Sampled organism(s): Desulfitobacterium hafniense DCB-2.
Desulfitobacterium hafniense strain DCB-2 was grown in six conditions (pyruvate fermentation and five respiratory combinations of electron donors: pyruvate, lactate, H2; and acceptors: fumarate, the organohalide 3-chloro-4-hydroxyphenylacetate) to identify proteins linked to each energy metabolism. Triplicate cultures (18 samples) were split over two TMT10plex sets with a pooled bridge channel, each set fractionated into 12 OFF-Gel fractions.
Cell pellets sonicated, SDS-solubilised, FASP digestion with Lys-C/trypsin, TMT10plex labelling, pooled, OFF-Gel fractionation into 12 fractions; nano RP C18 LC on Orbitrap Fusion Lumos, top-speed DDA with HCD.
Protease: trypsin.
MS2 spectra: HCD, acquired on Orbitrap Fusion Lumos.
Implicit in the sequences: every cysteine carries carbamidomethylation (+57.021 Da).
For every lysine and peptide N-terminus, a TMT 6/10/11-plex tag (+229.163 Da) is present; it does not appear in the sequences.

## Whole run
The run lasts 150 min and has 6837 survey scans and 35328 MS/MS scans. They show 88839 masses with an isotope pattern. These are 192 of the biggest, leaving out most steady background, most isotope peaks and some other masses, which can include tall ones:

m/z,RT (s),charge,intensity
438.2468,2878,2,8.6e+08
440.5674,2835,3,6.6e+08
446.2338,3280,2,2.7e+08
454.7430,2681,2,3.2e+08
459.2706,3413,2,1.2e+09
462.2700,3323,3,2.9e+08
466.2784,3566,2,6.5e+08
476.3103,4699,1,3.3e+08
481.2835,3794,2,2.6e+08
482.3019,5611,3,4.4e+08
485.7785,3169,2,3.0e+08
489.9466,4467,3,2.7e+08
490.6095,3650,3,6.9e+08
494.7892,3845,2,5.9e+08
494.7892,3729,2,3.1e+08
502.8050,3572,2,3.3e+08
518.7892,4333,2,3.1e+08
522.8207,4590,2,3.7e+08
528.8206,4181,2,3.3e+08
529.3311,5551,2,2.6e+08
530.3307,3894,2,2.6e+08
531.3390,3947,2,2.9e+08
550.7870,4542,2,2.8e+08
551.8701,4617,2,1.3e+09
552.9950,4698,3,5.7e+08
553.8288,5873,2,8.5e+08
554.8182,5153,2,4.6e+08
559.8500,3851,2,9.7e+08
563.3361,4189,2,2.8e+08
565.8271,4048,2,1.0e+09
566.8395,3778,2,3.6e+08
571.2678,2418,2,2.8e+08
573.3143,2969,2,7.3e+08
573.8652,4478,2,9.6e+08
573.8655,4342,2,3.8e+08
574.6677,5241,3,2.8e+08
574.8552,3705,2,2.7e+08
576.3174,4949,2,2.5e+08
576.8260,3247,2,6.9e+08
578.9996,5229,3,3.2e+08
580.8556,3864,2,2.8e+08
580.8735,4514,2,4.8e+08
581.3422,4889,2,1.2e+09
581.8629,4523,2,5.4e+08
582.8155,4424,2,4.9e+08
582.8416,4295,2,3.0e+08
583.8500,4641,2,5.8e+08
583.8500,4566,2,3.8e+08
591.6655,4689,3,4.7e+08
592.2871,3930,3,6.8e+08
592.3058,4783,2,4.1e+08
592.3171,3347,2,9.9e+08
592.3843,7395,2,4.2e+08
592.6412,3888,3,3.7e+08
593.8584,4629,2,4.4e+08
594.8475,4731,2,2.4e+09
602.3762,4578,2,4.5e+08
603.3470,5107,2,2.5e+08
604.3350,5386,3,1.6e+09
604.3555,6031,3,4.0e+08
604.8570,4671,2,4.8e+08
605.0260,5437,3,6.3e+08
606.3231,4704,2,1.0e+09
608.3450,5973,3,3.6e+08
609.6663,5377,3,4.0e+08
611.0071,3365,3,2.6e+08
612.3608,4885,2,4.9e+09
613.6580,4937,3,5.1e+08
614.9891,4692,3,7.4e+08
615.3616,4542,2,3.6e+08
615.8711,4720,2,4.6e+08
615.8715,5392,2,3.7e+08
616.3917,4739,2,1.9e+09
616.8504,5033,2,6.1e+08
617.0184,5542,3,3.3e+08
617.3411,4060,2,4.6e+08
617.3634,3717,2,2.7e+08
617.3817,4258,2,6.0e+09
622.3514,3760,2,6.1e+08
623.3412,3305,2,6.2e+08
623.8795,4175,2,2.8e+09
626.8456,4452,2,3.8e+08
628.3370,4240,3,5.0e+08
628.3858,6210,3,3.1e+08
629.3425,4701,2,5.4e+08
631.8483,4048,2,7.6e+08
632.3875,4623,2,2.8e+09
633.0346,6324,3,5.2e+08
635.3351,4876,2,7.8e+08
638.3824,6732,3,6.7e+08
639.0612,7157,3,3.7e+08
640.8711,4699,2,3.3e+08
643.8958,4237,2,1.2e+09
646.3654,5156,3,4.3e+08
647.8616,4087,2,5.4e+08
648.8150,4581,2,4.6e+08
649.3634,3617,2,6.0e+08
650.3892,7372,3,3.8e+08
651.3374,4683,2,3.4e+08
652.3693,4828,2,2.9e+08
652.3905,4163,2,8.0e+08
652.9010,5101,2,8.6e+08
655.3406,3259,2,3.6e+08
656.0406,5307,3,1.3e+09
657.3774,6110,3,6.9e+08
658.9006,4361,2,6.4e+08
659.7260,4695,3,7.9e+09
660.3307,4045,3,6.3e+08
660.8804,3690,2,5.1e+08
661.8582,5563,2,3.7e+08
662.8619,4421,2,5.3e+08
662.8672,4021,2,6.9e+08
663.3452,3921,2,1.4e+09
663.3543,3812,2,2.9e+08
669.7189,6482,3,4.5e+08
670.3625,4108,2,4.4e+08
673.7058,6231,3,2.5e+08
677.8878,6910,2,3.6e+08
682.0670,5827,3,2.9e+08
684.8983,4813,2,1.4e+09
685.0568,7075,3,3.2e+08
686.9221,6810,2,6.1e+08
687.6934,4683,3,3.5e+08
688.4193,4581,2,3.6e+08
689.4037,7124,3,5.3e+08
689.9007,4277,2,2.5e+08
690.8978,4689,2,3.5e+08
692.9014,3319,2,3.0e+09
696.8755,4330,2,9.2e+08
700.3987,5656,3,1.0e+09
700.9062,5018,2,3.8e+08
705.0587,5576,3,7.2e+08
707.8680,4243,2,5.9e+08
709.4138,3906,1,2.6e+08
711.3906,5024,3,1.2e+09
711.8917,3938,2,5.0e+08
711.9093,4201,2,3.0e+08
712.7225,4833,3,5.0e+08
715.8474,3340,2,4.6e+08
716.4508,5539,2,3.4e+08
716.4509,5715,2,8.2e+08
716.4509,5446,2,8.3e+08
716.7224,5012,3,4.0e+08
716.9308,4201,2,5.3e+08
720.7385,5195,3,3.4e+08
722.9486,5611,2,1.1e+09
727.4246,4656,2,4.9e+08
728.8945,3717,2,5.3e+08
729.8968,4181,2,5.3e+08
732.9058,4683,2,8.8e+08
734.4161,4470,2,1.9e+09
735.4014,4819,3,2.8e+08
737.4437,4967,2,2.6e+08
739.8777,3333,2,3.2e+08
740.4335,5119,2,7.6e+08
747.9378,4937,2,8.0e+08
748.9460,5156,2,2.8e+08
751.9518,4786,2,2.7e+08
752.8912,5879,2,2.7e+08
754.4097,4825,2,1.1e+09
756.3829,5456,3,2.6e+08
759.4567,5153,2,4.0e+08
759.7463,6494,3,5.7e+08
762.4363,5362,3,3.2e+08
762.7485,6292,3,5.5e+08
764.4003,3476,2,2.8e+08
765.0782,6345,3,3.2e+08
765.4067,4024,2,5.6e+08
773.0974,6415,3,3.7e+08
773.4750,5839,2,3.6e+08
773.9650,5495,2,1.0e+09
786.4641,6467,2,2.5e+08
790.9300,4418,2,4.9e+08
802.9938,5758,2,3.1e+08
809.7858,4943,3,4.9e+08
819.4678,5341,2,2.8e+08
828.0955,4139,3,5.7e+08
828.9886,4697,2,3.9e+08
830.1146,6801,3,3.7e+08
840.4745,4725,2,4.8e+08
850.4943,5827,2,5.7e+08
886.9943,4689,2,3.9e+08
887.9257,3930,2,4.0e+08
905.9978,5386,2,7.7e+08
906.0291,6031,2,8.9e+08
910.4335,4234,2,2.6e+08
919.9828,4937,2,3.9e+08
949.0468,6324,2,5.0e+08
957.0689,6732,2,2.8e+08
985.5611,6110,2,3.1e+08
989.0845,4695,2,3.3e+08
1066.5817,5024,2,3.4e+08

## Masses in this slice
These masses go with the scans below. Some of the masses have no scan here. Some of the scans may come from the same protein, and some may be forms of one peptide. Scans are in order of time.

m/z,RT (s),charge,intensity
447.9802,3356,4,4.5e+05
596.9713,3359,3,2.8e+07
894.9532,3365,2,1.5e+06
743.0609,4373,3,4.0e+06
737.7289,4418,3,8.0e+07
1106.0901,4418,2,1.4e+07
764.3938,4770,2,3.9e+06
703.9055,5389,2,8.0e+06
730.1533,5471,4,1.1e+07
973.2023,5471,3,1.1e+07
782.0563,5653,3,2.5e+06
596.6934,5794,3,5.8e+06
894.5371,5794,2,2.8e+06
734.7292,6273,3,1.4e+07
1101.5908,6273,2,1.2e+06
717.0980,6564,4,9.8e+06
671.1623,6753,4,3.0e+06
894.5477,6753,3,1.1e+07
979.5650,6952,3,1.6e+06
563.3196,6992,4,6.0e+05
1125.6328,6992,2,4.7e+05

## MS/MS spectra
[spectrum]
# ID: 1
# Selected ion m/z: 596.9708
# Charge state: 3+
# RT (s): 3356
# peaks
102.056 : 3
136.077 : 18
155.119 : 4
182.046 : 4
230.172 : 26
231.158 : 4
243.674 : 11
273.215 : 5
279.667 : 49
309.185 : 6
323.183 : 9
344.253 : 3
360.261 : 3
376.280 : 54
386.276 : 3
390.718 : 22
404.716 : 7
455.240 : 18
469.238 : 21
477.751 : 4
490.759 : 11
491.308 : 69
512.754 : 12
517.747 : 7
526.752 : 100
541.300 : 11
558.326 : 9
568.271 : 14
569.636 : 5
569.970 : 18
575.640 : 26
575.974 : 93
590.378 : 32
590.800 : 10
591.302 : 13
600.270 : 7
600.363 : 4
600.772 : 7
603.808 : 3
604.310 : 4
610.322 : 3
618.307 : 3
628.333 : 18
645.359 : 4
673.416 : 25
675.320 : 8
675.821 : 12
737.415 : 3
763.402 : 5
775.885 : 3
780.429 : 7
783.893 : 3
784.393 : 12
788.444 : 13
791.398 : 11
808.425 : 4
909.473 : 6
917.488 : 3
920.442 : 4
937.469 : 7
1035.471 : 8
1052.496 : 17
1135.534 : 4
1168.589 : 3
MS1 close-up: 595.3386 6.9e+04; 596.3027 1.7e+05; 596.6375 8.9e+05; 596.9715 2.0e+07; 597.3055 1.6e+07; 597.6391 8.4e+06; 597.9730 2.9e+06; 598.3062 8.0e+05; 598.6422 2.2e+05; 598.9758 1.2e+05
Best hit: RGDSYEDM[Oxidation]VDK
Reliability: 99%
From: Multifunctional fusion protein (secD, B8FQU8)
Fragment ions: 376.28: y1 +K | 491.31: y2 +D | 590.38: y3 +V | 737.42: y4 +M[Oxidation] | 386.28: b1 +R | 558.33: b3 +GD | 279.67: b3^2 | 645.36: b4 +S | 323.18: b4^2 | 808.43: b5 +Y | 404.72: b5^2 | 937.47: b6 +E | 469.24: b6^2 | 1052.50: b7 +D | 526.75: b7^2 | 600.27: b8^2 +M[Oxidation] | 673.42: y4-64 | 788.44: y5-64 | 917.49: y6-64 | 541.30: b3-17 | 628.33: b4-17 | 791.40: b5-17 | 920.44: b6-17 | 1035.47: b7-17 | 517.75: b7-18^2 | 1135.53: b8-64 | 780.43: a5 | 909.47: a6 | 575.64: precursor-64^3 | 591.30: precursor-17^3 | 102.06: imm E | 136.08: imm Y | 230.17: cleaved tag | 600.77: b8^2 13C

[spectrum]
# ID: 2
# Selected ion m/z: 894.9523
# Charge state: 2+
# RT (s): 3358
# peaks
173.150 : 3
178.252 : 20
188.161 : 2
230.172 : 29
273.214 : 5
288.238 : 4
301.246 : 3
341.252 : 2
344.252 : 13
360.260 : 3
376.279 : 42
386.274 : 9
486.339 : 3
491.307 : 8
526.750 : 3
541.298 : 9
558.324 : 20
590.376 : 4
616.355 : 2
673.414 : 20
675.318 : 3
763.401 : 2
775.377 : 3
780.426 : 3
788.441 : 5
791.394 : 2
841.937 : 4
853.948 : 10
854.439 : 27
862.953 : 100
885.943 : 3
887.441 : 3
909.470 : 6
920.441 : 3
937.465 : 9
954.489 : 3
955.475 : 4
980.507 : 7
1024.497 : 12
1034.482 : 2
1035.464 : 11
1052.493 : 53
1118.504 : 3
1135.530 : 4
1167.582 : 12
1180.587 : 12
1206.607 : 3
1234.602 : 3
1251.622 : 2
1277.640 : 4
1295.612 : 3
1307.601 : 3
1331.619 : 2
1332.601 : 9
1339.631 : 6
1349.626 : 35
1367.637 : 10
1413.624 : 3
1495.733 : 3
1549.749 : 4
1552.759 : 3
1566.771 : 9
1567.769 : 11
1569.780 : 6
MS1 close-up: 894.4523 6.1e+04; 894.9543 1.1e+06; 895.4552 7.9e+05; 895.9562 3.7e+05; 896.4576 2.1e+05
The same neutral mass as scan 1, at another charge and at about the same time. The peaks in common include scan 1's b1, b3, b6, b7, b7^2, y1, y2 and y3.
Best hit: RGDSYEDM[Oxidation]VDK
Reliability: 99%
From: Multifunctional fusion protein (secD, B8FQU8)
Fragment ions: 376.28: y1 +K | 491.31: y2 +D | 590.38: y3 +V | 386.27: b1 +R | 558.32: b3 +GD | 937.47: b6 +SYE | 1052.49: b7 +D | 526.75: b7^2 | 1413.62: b10 +M[Oxidation]VD | 673.41: y4-64 | 788.44: y5-64 | 1167.58: y8-64 | 1339.63: y10-64 | 541.30: b3-17 | 791.39: b5-17 | 920.44: b6-17 | 1034.48: b7-18 | 1035.46: b7-17 | 1135.53: b8-64 | 1234.60: b9-64 | 1349.63: b10-64 | 909.47: a6 | 1024.50: a7 | 862.95: precursor-64^2 | 885.94: precursor-18^2 | 230.17: cleaved tag

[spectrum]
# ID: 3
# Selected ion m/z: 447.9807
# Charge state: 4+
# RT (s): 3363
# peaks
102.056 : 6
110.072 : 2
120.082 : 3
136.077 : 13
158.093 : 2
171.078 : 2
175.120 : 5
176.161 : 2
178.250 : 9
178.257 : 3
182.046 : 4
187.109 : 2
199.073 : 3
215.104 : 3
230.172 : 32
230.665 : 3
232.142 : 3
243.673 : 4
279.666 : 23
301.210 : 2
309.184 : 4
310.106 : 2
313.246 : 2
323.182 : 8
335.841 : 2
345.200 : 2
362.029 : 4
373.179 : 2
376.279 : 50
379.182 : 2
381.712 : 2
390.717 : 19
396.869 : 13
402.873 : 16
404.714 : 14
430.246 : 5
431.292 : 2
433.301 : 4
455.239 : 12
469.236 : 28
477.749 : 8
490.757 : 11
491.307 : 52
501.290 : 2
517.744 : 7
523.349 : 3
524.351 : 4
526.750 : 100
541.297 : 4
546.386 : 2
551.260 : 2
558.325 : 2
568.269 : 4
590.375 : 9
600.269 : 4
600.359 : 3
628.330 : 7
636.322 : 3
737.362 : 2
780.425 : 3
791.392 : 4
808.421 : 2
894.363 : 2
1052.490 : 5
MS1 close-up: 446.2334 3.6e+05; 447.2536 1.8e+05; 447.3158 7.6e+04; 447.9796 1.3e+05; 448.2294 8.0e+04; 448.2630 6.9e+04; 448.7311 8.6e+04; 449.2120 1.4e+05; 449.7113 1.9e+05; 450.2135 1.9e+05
The same neutral mass as scan 1, at another charge and at about the same time. Shared peaks include scan 1's b5^2, b6^2, b7, b7^2, b8^2, y1, y2 and y3.
Best hit: RGDSYEDM[Oxidation]VDK
Reliability: 99%
From: Multifunctional fusion protein (secD, B8FQU8)
Fragment ions: 376.28: y1 +K | 491.31: y2 +D | 590.38: y3 +V | 558.33: b3 +RGD | 279.67: b3^2 | 323.18: b4^2 +S | 808.42: b5 +Y | 404.71: b5^2 | 469.24: b6^2 +E | 1052.49: b7 +D | 526.75: b7^2 | 600.27: b8^2 +M[Oxidation] | 541.30: b3-17 | 628.33: b4-17 | 791.39: b5-17 | 517.74: b7-18^2 | 780.43: a5 | 187.11: internal-VD-28 | 215.10: internal-VD | 102.06: imm E | 136.08: imm Y | 230.17: cleaved tag

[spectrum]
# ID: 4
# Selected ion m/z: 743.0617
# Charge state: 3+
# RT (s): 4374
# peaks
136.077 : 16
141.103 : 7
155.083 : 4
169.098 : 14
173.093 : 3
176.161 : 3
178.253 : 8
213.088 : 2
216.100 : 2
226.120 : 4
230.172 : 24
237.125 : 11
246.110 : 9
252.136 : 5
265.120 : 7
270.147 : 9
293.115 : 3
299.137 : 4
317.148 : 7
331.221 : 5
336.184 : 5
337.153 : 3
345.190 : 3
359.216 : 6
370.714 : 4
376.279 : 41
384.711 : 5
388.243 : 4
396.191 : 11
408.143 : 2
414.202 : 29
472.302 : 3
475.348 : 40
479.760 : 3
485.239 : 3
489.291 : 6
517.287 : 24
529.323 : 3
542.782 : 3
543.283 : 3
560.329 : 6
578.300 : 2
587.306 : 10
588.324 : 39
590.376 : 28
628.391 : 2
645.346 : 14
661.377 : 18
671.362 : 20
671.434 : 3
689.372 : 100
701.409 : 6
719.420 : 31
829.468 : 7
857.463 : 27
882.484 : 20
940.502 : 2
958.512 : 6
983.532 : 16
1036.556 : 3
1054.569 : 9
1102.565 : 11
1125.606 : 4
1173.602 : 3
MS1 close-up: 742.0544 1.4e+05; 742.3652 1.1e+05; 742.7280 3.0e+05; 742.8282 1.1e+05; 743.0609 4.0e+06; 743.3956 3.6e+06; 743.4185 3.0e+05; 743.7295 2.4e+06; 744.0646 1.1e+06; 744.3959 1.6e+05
Best hit: unknown

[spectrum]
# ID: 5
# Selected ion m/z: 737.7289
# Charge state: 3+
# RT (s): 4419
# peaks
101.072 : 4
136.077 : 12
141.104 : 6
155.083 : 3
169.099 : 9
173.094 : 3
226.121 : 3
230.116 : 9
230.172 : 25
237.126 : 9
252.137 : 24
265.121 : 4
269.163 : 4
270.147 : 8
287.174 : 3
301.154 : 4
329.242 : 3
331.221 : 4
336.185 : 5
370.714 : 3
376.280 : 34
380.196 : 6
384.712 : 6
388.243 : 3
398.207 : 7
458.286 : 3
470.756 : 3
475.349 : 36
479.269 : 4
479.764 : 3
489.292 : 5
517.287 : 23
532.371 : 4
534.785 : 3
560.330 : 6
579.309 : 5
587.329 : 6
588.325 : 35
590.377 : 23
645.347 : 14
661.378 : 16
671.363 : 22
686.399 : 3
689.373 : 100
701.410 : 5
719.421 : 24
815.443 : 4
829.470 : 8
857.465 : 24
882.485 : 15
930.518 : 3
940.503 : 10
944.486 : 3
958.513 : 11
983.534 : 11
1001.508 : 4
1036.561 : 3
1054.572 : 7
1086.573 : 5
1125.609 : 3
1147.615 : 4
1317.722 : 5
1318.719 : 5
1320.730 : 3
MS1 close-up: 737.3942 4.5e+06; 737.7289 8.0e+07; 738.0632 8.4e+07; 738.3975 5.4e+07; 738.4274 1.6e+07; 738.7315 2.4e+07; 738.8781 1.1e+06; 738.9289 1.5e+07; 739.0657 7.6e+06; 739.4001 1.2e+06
Best hit: TGEATPATQAATYEDVK
Reliability: 99%
From: Multifunctional fusion protein (secD, B8FQU8)
Fragment ions: 376.28: y1 +K | 475.35: y2 +V | 590.38: y3 +D | 719.42: y4 +E | 882.49: y5 +Y | 983.53: y6 +T | 1054.57: y7 +A | 1125.61: y8 +A | 331.22: b1 +T | 388.24: b2 +G | 517.29: b3 +E | 588.33: b4 +A | 689.37: b5 +T | 857.47: b7 +PA | 958.51: b8 +T | 1086.57: b9 +Q | 701.41: y4-18 | 1036.56: y7-18 | 671.36: b5-18 | 940.50: b8-18 | 489.29: a3 | 560.33: a4 | 661.38: a5 | 829.47: a7 | 930.52: a8 | 141.10: internal-PA-28 | 155.08: internal-AT-18 | 169.10: internal-PA | 173.09: internal-AT | 230.12: internal-TQ | 237.13: internal-TY-28 | 252.14: internal-ATP-18 | 265.12: internal-TY | 270.15: internal-ATP | 301.15: internal-ATQ | 398.21: internal-PATQ | 101.07: imm Q | 136.08: imm Y | 230.17: cleaved tag

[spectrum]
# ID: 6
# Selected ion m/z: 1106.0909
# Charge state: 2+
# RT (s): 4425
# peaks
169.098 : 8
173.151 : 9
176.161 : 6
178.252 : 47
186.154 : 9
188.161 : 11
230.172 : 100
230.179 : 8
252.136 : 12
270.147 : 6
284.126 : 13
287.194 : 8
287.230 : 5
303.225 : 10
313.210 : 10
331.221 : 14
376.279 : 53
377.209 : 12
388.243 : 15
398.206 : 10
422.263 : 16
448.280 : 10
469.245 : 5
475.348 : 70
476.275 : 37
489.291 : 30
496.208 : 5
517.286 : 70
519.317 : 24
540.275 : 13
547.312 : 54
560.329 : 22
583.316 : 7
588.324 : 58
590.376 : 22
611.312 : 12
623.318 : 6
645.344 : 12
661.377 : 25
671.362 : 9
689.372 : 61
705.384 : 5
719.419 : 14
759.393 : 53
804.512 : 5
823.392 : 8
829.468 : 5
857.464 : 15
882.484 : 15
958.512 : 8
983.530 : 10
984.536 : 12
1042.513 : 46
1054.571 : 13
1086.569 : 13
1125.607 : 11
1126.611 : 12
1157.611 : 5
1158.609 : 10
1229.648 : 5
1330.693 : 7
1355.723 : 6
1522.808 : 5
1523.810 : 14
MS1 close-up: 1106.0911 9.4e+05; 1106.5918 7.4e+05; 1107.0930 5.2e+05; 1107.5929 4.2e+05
The same neutral mass as scan 5, at another charge and at about the same time. Shared peaks include that scan's y1, y2, y3, y4, y5, y6, y7 and y8.
Best hit: TGEATPATQAATYEDVK
Reliability: 99%
From: Multifunctional fusion protein (secD, B8FQU8)
Fragment ions: 376.28: y1 +K | 475.35: y2 +V | 590.38: y3 +D | 719.42: y4 +E | 882.48: y5 +Y | 983.53: y6 +T | 1054.57: y7 +A | 1125.61: y8 +A | 1522.81: y12 | 331.22: b1 +T | 388.24: b2 +G | 517.29: b3 +E | 588.32: b4 +A | 689.37: b5 +T | 857.46: b7 +PA | 958.51: b8 +T | 1086.57: b9 +Q | 1157.61: b10 +A | 671.36: b5-18 | 303.23: a1 | 489.29: a3 | 560.33: a4 | 661.38: a5 | 829.47: a7 | 169.10: internal-PA | 252.14: internal-ATP-18 | 270.15: internal-ATP | 398.21: internal-PATQ | 469.25: internal-PATQA | 230.17: cleaved tag | 984.54: y6 13C | 1126.61: y8 13C

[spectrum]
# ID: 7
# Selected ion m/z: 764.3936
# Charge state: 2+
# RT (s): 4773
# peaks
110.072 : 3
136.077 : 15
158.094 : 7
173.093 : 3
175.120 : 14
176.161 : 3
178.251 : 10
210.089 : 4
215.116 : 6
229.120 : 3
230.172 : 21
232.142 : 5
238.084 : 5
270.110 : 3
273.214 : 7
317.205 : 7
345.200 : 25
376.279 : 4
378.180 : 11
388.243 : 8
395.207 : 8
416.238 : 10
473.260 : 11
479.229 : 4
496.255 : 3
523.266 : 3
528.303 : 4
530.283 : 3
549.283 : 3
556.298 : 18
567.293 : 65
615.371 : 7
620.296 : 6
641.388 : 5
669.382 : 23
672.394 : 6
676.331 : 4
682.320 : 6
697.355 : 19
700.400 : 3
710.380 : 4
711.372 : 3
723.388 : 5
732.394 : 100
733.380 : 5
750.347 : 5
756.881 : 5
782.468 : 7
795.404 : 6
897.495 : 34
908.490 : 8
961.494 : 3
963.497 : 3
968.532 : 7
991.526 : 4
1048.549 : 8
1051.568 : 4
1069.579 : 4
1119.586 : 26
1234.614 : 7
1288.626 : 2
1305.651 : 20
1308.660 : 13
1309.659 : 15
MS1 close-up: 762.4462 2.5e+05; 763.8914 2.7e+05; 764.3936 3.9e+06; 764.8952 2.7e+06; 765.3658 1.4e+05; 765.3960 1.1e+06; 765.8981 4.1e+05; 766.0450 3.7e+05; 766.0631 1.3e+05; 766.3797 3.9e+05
Best hit: DAGM[Oxidation]LIDATYGR
Reliability: 99%
From: Putative regulatory protein Dhaf_3895 (Dhaf_3895, B8FSC3)
Fragment ions: 175.12: y1 +R | 232.14: y2 +G | 395.21: y3 +Y | 496.26: y4 +T | 567.29: y5 +A | 682.32: y6 +D | 795.40: y7 +I | 908.49: y8 +L | 345.20: b1 +D | 416.24: b2 +A | 473.26: b3 +G | 620.30: b4 +M[Oxidation] | 733.38: b5 +L | 961.49: b7 +ID | 158.09: y1-17 | 215.12: y2-17 | 378.18: y3-17 | 479.23: y4-17 | 549.28: y5-18 | 991.53: y9-64 | 1048.55: y10-64 | 1119.59: y11-64 | 556.30: b4-64 | 669.38: b5-64 | 782.47: b6-64 | 897.50: b7-64 | 968.53: b8-64 | 1069.58: b9-64 | 317.21: a1 | 388.24: a2 | 732.39: precursor-64^2 | 136.08: imm Y | 230.17: cleaved tag

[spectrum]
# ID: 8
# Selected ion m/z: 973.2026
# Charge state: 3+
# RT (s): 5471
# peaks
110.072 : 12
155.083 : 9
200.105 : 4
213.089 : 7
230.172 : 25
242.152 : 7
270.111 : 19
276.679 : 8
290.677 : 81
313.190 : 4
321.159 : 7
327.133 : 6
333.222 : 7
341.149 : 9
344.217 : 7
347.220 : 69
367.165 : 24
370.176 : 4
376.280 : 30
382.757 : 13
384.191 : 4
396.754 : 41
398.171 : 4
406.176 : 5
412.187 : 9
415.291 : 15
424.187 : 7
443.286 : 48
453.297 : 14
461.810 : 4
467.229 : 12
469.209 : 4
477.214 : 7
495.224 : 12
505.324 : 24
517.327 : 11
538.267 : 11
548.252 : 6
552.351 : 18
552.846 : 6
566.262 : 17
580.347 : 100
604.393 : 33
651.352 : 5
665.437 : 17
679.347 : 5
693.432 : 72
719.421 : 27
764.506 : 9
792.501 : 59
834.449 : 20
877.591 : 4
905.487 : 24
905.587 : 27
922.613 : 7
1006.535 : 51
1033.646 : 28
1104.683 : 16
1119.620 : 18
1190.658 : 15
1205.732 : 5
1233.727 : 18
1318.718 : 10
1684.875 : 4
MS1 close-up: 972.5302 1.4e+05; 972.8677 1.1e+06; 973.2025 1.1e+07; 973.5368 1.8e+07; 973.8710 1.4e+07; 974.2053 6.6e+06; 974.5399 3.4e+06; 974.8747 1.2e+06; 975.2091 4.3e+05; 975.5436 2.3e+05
Best hit: GGVHLVLQAEPGPDGAAITADDVEK
Reliability: 99%
From: Multifunctional fusion protein (secD, B8FQU8)
Fragment ions: 376.28: y1 +K | 505.32: y2 +E | 604.39: y3 +V | 719.42: y4 +D | 834.45: y5 +D | 905.49: y6 +A | 1006.54: y7 +T | 1119.62: y8 +I | 1190.66: y9 +A | 1318.72: y11 +GA | 1684.88: y15 | 344.22: b2 +GG | 443.29: b3 +V | 580.35: b4 +H | 290.68: b4^2 | 693.43: b5 +L | 347.22: b5^2 | 792.50: b6 +V | 396.75: b6^2 | 905.59: b7 +L | 453.30: b7^2 | 1033.65: b8 +Q | 517.33: b8^2 | 1104.68: b9 +A | 552.85: b9^2 | 1233.73: b10 +E | 651.35: y11-17^2 | 415.29: a3 | 552.35: a4 | 665.44: a5 | 764.51: a6 | 877.59: a7 | 1205.73: a10 | 155.08: internal-PG | 200.11: internal-QA | 213.09: internal-PD | 242.15: internal-LQ | 270.11: internal-GPD | 313.19: internal-LQA | 327.13: internal-GPDG | 341.15: internal-PDGA | 367.17: internal-PGPD | 412.19: internal-PDGAA | 424.19: internal-PGPDG | 495.22: internal-PGPDGA | 110.07: imm H | 230.17: cleaved tag

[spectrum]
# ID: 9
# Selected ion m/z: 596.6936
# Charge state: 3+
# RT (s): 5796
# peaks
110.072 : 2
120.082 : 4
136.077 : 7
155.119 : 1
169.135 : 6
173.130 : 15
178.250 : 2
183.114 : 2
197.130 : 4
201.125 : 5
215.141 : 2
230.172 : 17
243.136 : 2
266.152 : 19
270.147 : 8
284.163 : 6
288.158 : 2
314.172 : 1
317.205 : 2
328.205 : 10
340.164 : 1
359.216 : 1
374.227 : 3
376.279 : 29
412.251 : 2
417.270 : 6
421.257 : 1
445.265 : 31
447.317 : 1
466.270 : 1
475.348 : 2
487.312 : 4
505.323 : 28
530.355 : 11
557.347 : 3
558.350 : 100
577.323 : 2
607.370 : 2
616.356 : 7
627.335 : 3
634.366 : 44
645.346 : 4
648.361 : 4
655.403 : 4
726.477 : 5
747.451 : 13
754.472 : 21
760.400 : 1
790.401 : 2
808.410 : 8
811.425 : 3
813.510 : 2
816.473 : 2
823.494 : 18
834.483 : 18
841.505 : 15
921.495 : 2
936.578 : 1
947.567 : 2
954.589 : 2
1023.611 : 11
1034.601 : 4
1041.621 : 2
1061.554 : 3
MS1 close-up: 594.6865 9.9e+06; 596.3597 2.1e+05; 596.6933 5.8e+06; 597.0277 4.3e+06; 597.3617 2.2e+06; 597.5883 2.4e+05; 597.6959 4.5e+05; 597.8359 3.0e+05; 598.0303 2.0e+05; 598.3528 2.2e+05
Best hit: SGALPVSLSIEEK
Reliability: 99%
From: Multifunctional fusion protein (secD, B8FQU8)
Fragment ions: 376.28: y1 +K | 505.32: y2 +E | 634.37: y3 +E | 747.45: y4 +I | 834.48: y5 +S | 947.57: y6 +L | 1034.60: y7 +S | 317.21: b1 +S | 374.23: b2 +G | 445.27: b3 +A | 558.35: b4 +L | 655.40: b5 +P | 754.47: b6 +V | 841.51: b7 +S | 954.59: b8 +L | 1041.62: b9 +S | 487.31: y2-18 | 616.36: y3-18 | 816.47: y5-18 | 823.49: b7-18 | 936.58: b8-18 | 1023.61: b9-18 | 417.27: a3 | 530.36: a4 | 726.48: a6 | 813.51: a7 | 169.14: internal-PV-28 | 173.13: internal-SL-28 | 183.11: internal-SL-18 | 197.13: internal-PV | 201.13: internal-SL | 215.14: internal-IE-28 | 243.14: internal-IE | 266.15: internal-PVS-18 | 270.15: internal-SLS-18 | 284.16: internal-PVS | 288.16: internal-SLS | 230.17: cleaved tag

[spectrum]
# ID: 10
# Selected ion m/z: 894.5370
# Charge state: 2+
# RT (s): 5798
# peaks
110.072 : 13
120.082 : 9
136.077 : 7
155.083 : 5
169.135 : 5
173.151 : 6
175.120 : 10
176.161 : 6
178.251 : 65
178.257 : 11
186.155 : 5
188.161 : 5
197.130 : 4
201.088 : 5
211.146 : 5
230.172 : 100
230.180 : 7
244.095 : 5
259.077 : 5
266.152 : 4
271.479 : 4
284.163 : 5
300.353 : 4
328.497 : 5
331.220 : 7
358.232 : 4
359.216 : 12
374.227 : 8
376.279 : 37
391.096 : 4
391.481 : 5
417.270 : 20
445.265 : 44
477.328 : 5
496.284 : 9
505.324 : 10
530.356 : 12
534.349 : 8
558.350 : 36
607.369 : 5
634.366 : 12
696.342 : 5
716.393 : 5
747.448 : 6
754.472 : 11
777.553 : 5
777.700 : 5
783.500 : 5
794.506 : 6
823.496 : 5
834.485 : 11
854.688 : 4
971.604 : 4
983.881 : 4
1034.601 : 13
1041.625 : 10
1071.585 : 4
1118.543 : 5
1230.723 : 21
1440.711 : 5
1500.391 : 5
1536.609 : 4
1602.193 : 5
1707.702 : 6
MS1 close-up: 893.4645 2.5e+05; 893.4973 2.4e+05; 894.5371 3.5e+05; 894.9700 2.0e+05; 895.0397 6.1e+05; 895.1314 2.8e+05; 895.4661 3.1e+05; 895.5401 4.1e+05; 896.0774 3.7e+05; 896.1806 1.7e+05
Same neutral mass as scan 9, at another charge and at about the same time. Shared peaks include that scan's b6, b9, y1, y2, y3, y4, y5 and y7.
Best hit: SGALPVSLSIEEK
Reliability: 99%
From: Multifunctional fusion protein (secD, B8FQU8)
Fragment ions: 376.28: y1 +K | 505.32: y2 +E | 634.37: y3 +E | 747.45: y4 +I | 834.49: y5 +S | 1034.60: y7 +SL | 1230.72: y9 +PV | 374.23: b2 +SG | 445.27: b3 +A | 558.35: b4 +L | 754.47: b6 +PV | 1041.63: b9 +SLS | 823.50: b7-18 | 417.27: a3 | 530.36: a4 | 266.15: internal-PVS-18 | 284.16: internal-PVS | 230.17: cleaved tag

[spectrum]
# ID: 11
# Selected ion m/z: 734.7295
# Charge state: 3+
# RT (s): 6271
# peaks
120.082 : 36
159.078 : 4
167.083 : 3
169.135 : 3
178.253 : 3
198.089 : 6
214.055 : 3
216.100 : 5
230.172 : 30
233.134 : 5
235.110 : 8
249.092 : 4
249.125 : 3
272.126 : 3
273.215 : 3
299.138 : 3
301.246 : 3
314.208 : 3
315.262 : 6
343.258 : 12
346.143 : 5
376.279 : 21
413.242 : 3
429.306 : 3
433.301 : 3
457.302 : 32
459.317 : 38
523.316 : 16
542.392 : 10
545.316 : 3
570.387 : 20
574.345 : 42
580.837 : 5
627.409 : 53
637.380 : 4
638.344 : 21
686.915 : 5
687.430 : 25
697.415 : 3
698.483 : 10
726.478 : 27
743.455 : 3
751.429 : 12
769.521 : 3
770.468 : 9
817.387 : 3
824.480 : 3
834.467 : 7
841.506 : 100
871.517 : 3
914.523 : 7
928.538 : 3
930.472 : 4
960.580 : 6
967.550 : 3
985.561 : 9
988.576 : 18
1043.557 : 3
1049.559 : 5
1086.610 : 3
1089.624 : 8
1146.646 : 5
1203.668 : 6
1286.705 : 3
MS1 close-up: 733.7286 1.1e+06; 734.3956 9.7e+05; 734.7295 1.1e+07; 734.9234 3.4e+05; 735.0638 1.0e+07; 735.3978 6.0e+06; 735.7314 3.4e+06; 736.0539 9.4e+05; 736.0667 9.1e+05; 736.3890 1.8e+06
Best hit: LNLGVDFTGGTM[Oxidation]LDM[Oxidation]K
Reliability: 99%
From: Multifunctional fusion protein (secD, B8FQU8)
Fragment ions: 376.28: y1 +K | 523.32: y2 +M[Oxidation] | 638.34: y3 +D | 751.43: y4 +L | 930.47: y15^2 | 343.26: b1 +L | 457.30: b2 +N | 570.39: b3 +L | 627.41: b4 +G | 726.48: b5 +V | 841.51: b6 +D | 988.58: b7 +F | 1089.62: b8 +T | 1146.65: b9 +G | 1203.67: b10 +G | 459.32: y2-64 | 574.35: y3-64 | 687.43: y4-64 | 834.47: y5-64 | 1049.56: y8-64 | 824.48: b6-17 | 1286.71: b11-18 | 315.26: a1 | 429.31: a2 | 542.39: a3 | 698.48: a5 | 960.58: a7 | 159.08: internal-TG | 198.09: internal-TGG-18 | 216.10: internal-TGG | 249.09: internal-TM[Oxidation] | 249.13: internal-FT | 272.13: internal-GVD | 120.08: imm F | 230.17: cleaved tag

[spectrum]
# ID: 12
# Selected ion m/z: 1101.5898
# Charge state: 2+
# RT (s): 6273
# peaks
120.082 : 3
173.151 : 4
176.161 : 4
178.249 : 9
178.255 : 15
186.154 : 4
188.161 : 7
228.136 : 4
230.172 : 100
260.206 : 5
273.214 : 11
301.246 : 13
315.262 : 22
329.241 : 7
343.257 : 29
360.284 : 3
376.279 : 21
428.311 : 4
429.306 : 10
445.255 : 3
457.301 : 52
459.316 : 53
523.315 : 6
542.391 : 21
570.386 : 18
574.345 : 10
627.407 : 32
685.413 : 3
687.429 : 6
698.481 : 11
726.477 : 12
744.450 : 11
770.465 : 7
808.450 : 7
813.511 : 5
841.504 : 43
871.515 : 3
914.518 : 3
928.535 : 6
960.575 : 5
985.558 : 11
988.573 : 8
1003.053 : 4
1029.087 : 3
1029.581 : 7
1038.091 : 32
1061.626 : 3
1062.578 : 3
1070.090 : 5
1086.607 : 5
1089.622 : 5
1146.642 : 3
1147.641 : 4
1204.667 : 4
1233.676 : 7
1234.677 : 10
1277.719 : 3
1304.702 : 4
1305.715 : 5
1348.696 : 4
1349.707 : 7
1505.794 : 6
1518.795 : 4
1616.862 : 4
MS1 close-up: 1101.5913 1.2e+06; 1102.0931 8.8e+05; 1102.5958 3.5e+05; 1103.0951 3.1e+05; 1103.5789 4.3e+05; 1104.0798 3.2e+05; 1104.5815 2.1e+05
The same neutral mass as scan 11, in a different charge state and at about the same time. The peaks in common include that scan's b4, b5, b6, b7, b8, b9, y1 and y2.
Best hit: LNLGVDFTGGTM[Oxidation]LDM[Oxidation]K
Reliability: 99%
From: Multifunctional fusion protein (secD, B8FQU8)
Fragment ions: 376.28: y1 +K | 523.32: y2 +M[Oxidation] | 343.26: b1 +L | 457.30: b2 +N | 570.39: b3 +L | 627.41: b4 +G | 726.48: b5 +V | 841.50: b6 +D | 988.57: b7 +F | 1089.62: b8 +T | 1146.64: b9 +G | 459.32: y2-64 | 574.35: y3-64 | 687.43: y4-64 | 315.26: a1 | 429.31: a2 | 542.39: a3 | 698.48: a5 | 813.51: a6 | 960.58: a7 | 1061.63: a8 | 120.08: imm F | 230.17: cleaved tag

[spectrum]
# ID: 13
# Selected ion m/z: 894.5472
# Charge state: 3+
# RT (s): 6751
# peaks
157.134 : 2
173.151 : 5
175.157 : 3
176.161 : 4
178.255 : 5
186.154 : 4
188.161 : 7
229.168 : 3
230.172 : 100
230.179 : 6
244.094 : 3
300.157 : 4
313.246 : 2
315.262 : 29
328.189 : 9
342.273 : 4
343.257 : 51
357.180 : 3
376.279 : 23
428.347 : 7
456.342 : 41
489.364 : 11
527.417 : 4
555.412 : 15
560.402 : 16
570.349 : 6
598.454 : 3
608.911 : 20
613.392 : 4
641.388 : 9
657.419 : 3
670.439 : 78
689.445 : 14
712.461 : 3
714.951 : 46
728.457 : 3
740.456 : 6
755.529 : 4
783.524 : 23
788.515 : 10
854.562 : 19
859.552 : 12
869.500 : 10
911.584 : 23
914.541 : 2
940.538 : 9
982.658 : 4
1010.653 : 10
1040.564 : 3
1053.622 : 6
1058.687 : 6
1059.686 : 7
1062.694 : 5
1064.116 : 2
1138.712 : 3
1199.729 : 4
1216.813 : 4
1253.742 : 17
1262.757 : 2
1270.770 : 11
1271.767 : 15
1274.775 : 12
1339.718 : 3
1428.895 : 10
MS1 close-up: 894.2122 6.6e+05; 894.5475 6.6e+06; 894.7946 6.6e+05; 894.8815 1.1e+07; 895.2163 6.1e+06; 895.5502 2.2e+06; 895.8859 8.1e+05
Best hit: IIVDLAGVQDPDKAVEALK
Reliability: 99%
From: Multifunctional fusion protein (secD, B8FQU8)
Fragment ions: 376.28: y1 +K | 489.36: y2 +L | 560.40: y3 +A | 689.45: y4 +E | 788.52: y5 +V | 859.55: y6 +A | 1216.81: y7 +K | 608.91: y7^2 | 1428.90: y9 +PD | 714.95: y9^2 | 914.54: y13^2 | 1064.12: y16^2 +DLA | 343.26: b1 +I | 456.34: b2 +I | 555.41: b3 +V | 670.44: b4 +D | 783.52: b5 +L | 854.56: b6 +A | 911.58: b7 +G | 1010.65: b8 +V | 1138.71: b9 +Q | 1253.74: b10 +D | 657.42: y8-18^2 | 315.26: a1 | 428.35: a2 | 527.42: a3 | 755.53: a5 | 982.66: a8 | 244.09: internal-QD | 300.16: internal-DLA | 328.19: internal-IVD | 357.18: internal-DLAG | 570.35: internal-PDK | 641.39: internal-PDKA | 740.46: internal-PDKAV | 869.50: internal-PDKAVE | 230.17: cleaved tag

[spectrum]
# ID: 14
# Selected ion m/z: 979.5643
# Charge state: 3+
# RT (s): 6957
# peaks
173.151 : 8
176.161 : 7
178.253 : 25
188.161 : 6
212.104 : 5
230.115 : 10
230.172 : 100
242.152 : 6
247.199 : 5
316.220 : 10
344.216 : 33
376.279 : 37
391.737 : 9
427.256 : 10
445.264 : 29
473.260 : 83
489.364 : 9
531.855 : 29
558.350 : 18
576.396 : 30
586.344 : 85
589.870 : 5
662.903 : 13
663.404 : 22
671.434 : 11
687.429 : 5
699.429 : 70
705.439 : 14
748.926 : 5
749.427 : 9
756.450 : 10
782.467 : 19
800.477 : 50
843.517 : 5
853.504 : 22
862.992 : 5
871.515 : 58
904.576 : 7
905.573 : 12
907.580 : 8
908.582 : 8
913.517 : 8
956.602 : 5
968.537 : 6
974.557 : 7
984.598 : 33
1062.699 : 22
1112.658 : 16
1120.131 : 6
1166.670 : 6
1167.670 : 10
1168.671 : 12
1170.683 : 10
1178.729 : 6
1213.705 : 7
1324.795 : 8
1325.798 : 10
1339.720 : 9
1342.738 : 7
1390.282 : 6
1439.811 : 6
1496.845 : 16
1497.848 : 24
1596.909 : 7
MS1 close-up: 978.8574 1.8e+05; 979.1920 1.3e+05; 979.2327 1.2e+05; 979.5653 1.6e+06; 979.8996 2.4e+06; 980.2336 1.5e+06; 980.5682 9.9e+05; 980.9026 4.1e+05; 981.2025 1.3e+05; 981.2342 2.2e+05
Best hit: NELLTALQTQVGDFDKESLK
Reliability: 99%
From: Multifunctional fusion protein (secD, B8FQU8)
Fragment ions: 376.28: y1 +K | 489.36: y2 +L | 576.40: y3 +S | 705.44: y4 +E | 1062.70: y5 +K | 531.86: y5^2 | 1324.80: y7 +FD | 662.90: y7^2 | 1496.85: y9 +GD | 748.93: y9^2 | 344.22: b1 +N | 473.26: b2 +E | 586.34: b3 +L | 699.43: b4 +L | 800.48: b5 +T | 871.52: b6 +A | 984.60: b7 +L | 1112.66: b8 +Q | 1213.71: b9 +T | 1497.85: b12 +QVG | 687.43: y4-18 | 968.54: y13-17^2 | 782.47: b5-18 | 853.50: b6-18 | 316.22: a1 | 445.26: a2 | 558.35: a3 | 671.43: a4 | 843.52: a6 | 956.60: a7 | 212.10: internal-QT-18 | 230.12: internal-QT | 242.15: internal-LQ | 230.17: cleaved tag | 749.43: y9^2 13C | 1325.80: y7 13C

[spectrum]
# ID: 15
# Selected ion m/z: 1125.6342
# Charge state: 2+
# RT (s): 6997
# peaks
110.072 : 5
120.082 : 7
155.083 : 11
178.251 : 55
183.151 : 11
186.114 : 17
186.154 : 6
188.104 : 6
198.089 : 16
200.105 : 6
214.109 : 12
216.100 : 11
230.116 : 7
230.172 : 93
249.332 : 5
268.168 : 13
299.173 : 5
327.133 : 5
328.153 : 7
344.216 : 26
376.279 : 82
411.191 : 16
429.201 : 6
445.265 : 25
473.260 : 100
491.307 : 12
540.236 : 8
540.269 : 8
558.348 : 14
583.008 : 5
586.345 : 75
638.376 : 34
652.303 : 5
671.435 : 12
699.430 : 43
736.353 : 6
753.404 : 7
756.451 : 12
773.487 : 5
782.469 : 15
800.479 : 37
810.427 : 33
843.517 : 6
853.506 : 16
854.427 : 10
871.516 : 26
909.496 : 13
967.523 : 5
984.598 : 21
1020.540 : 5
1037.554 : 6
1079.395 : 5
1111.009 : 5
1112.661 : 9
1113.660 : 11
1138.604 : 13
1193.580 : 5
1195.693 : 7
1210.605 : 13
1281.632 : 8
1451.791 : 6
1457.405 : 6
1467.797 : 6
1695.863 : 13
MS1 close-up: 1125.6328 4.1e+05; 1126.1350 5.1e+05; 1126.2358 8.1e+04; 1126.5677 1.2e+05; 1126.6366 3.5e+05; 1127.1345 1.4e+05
Compared with scan 14, the neutral mass is about 686.42 Da lighter. The peaks in common include scan 14's b2, b3, b4, b5, b6, b7, b8 and y1. Shifted by that mass: that scan's y7 to 638.38 (y3 here), y9 to 810.43 (y5 here).
Best hit: NELLTALQTQVGDFDK
Reliability: 99%
From: Multifunctional fusion protein (secD, B8FQU8)
Fragment ions: 376.28: y1 +K | 491.31: y2 +D | 638.38: y3 +F | 753.40: y4 +D | 810.43: y5 +G | 909.50: y6 +V | 1037.55: y7 +Q | 1138.60: y8 +T | 344.22: b1 +N | 473.26: b2 +E | 586.35: b3 +L | 699.43: b4 +L | 800.48: b5 +T | 871.52: b6 +A | 984.60: b7 +L | 1112.66: b8 +Q | 782.47: b5-18 | 853.51: b6-18 | 1195.69: b9-18 | 445.27: a2 | 558.35: a3 | 671.44: a4 | 843.52: a6 | 230.12: internal-QT | 120.08: imm F | 230.17: cleaved tag | 1113.66: b8 13C

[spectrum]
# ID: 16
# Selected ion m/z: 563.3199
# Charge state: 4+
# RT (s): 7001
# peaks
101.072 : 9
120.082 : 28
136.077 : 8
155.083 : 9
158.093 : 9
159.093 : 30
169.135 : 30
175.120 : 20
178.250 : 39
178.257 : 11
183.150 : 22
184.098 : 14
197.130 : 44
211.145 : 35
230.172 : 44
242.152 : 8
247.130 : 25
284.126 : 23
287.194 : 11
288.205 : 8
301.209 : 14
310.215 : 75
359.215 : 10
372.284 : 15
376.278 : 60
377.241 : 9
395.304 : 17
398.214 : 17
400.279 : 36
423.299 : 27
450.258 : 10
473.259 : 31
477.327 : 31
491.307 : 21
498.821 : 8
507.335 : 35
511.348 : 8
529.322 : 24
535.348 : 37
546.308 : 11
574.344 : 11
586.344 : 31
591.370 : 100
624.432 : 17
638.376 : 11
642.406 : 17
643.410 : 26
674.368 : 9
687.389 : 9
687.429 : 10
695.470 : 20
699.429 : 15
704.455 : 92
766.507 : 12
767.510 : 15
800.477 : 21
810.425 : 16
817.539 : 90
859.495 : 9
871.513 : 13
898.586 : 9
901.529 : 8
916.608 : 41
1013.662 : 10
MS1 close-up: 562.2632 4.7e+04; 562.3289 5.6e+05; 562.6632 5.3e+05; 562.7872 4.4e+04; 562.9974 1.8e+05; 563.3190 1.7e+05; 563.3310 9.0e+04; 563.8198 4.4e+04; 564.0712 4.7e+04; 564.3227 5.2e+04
Same neutral mass as scan 15, in a different charge state and at about the same time. The peaks in common include scan 15's b3, b4, b5, b6, y1, y2, y3 and y5.
Best hit: NELLTALQTQVGDFDK
Reliability: 99%
From: Multifunctional fusion protein (secD, B8FQU8)
Fragment ions: 376.28: y1 +K | 491.31: y2 +D | 638.38: y3 +F | 810.43: y5 +GD | 473.26: b2 +NE | 586.34: b3 +L | 699.43: b4 +L | 800.48: b5 +T | 871.51: b6 +A | 101.07: imm Q | 120.08: imm F | 230.17: cleaved tag

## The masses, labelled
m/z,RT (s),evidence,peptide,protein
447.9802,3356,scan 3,RGDSYEDM[Oxidation]VDK,secD
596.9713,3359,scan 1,RGDSYEDM[Oxidation]VDK,secD
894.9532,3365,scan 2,RGDSYEDM[Oxidation]VDK,secD
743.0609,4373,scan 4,unlabelled,-
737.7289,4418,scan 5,TGEATPATQAATYEDVK,secD
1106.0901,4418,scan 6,TGEATPATQAATYEDVK,secD
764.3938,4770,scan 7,DAGM[Oxidation]LIDATYGR,Dhaf_3895
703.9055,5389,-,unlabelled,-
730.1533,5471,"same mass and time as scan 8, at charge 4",GGVHLVLQAEPGPDGAAITADDVEK,secD
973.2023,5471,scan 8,GGVHLVLQAEPGPDGAAITADDVEK,secD
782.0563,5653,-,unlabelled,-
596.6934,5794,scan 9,SGALPVSLSIEEK,secD
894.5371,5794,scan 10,SGALPVSLSIEEK,secD
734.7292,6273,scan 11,LNLGVDFTGGTM[Oxidation]LDM[Oxidation]K,secD
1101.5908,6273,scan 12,LNLGVDFTGGTM[Oxidation]LDM[Oxidation]K,secD
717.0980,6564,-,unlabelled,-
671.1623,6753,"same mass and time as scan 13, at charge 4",IIVDLAGVQDPDKAVEALK,secD
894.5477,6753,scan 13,IIVDLAGVQDPDKAVEALK,secD
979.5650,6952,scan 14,NELLTALQTQVGDFDKESLK,secD
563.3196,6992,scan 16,NELLTALQTQVGDFDK,secD
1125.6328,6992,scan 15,NELLTALQTQVGDFDK,secD

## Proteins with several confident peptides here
- Scans 1, 2, 3, 5, 6, 8, 9, 10, 11, 12, 13, 14, 15 and 16: 8 peptides of Multifunctional fusion protein (secD, B8FQU8). These scans cover residues 42-66, 94-112, 214-226, 416-432, 468-483, 529-548 and 648-658 of its 735 residues.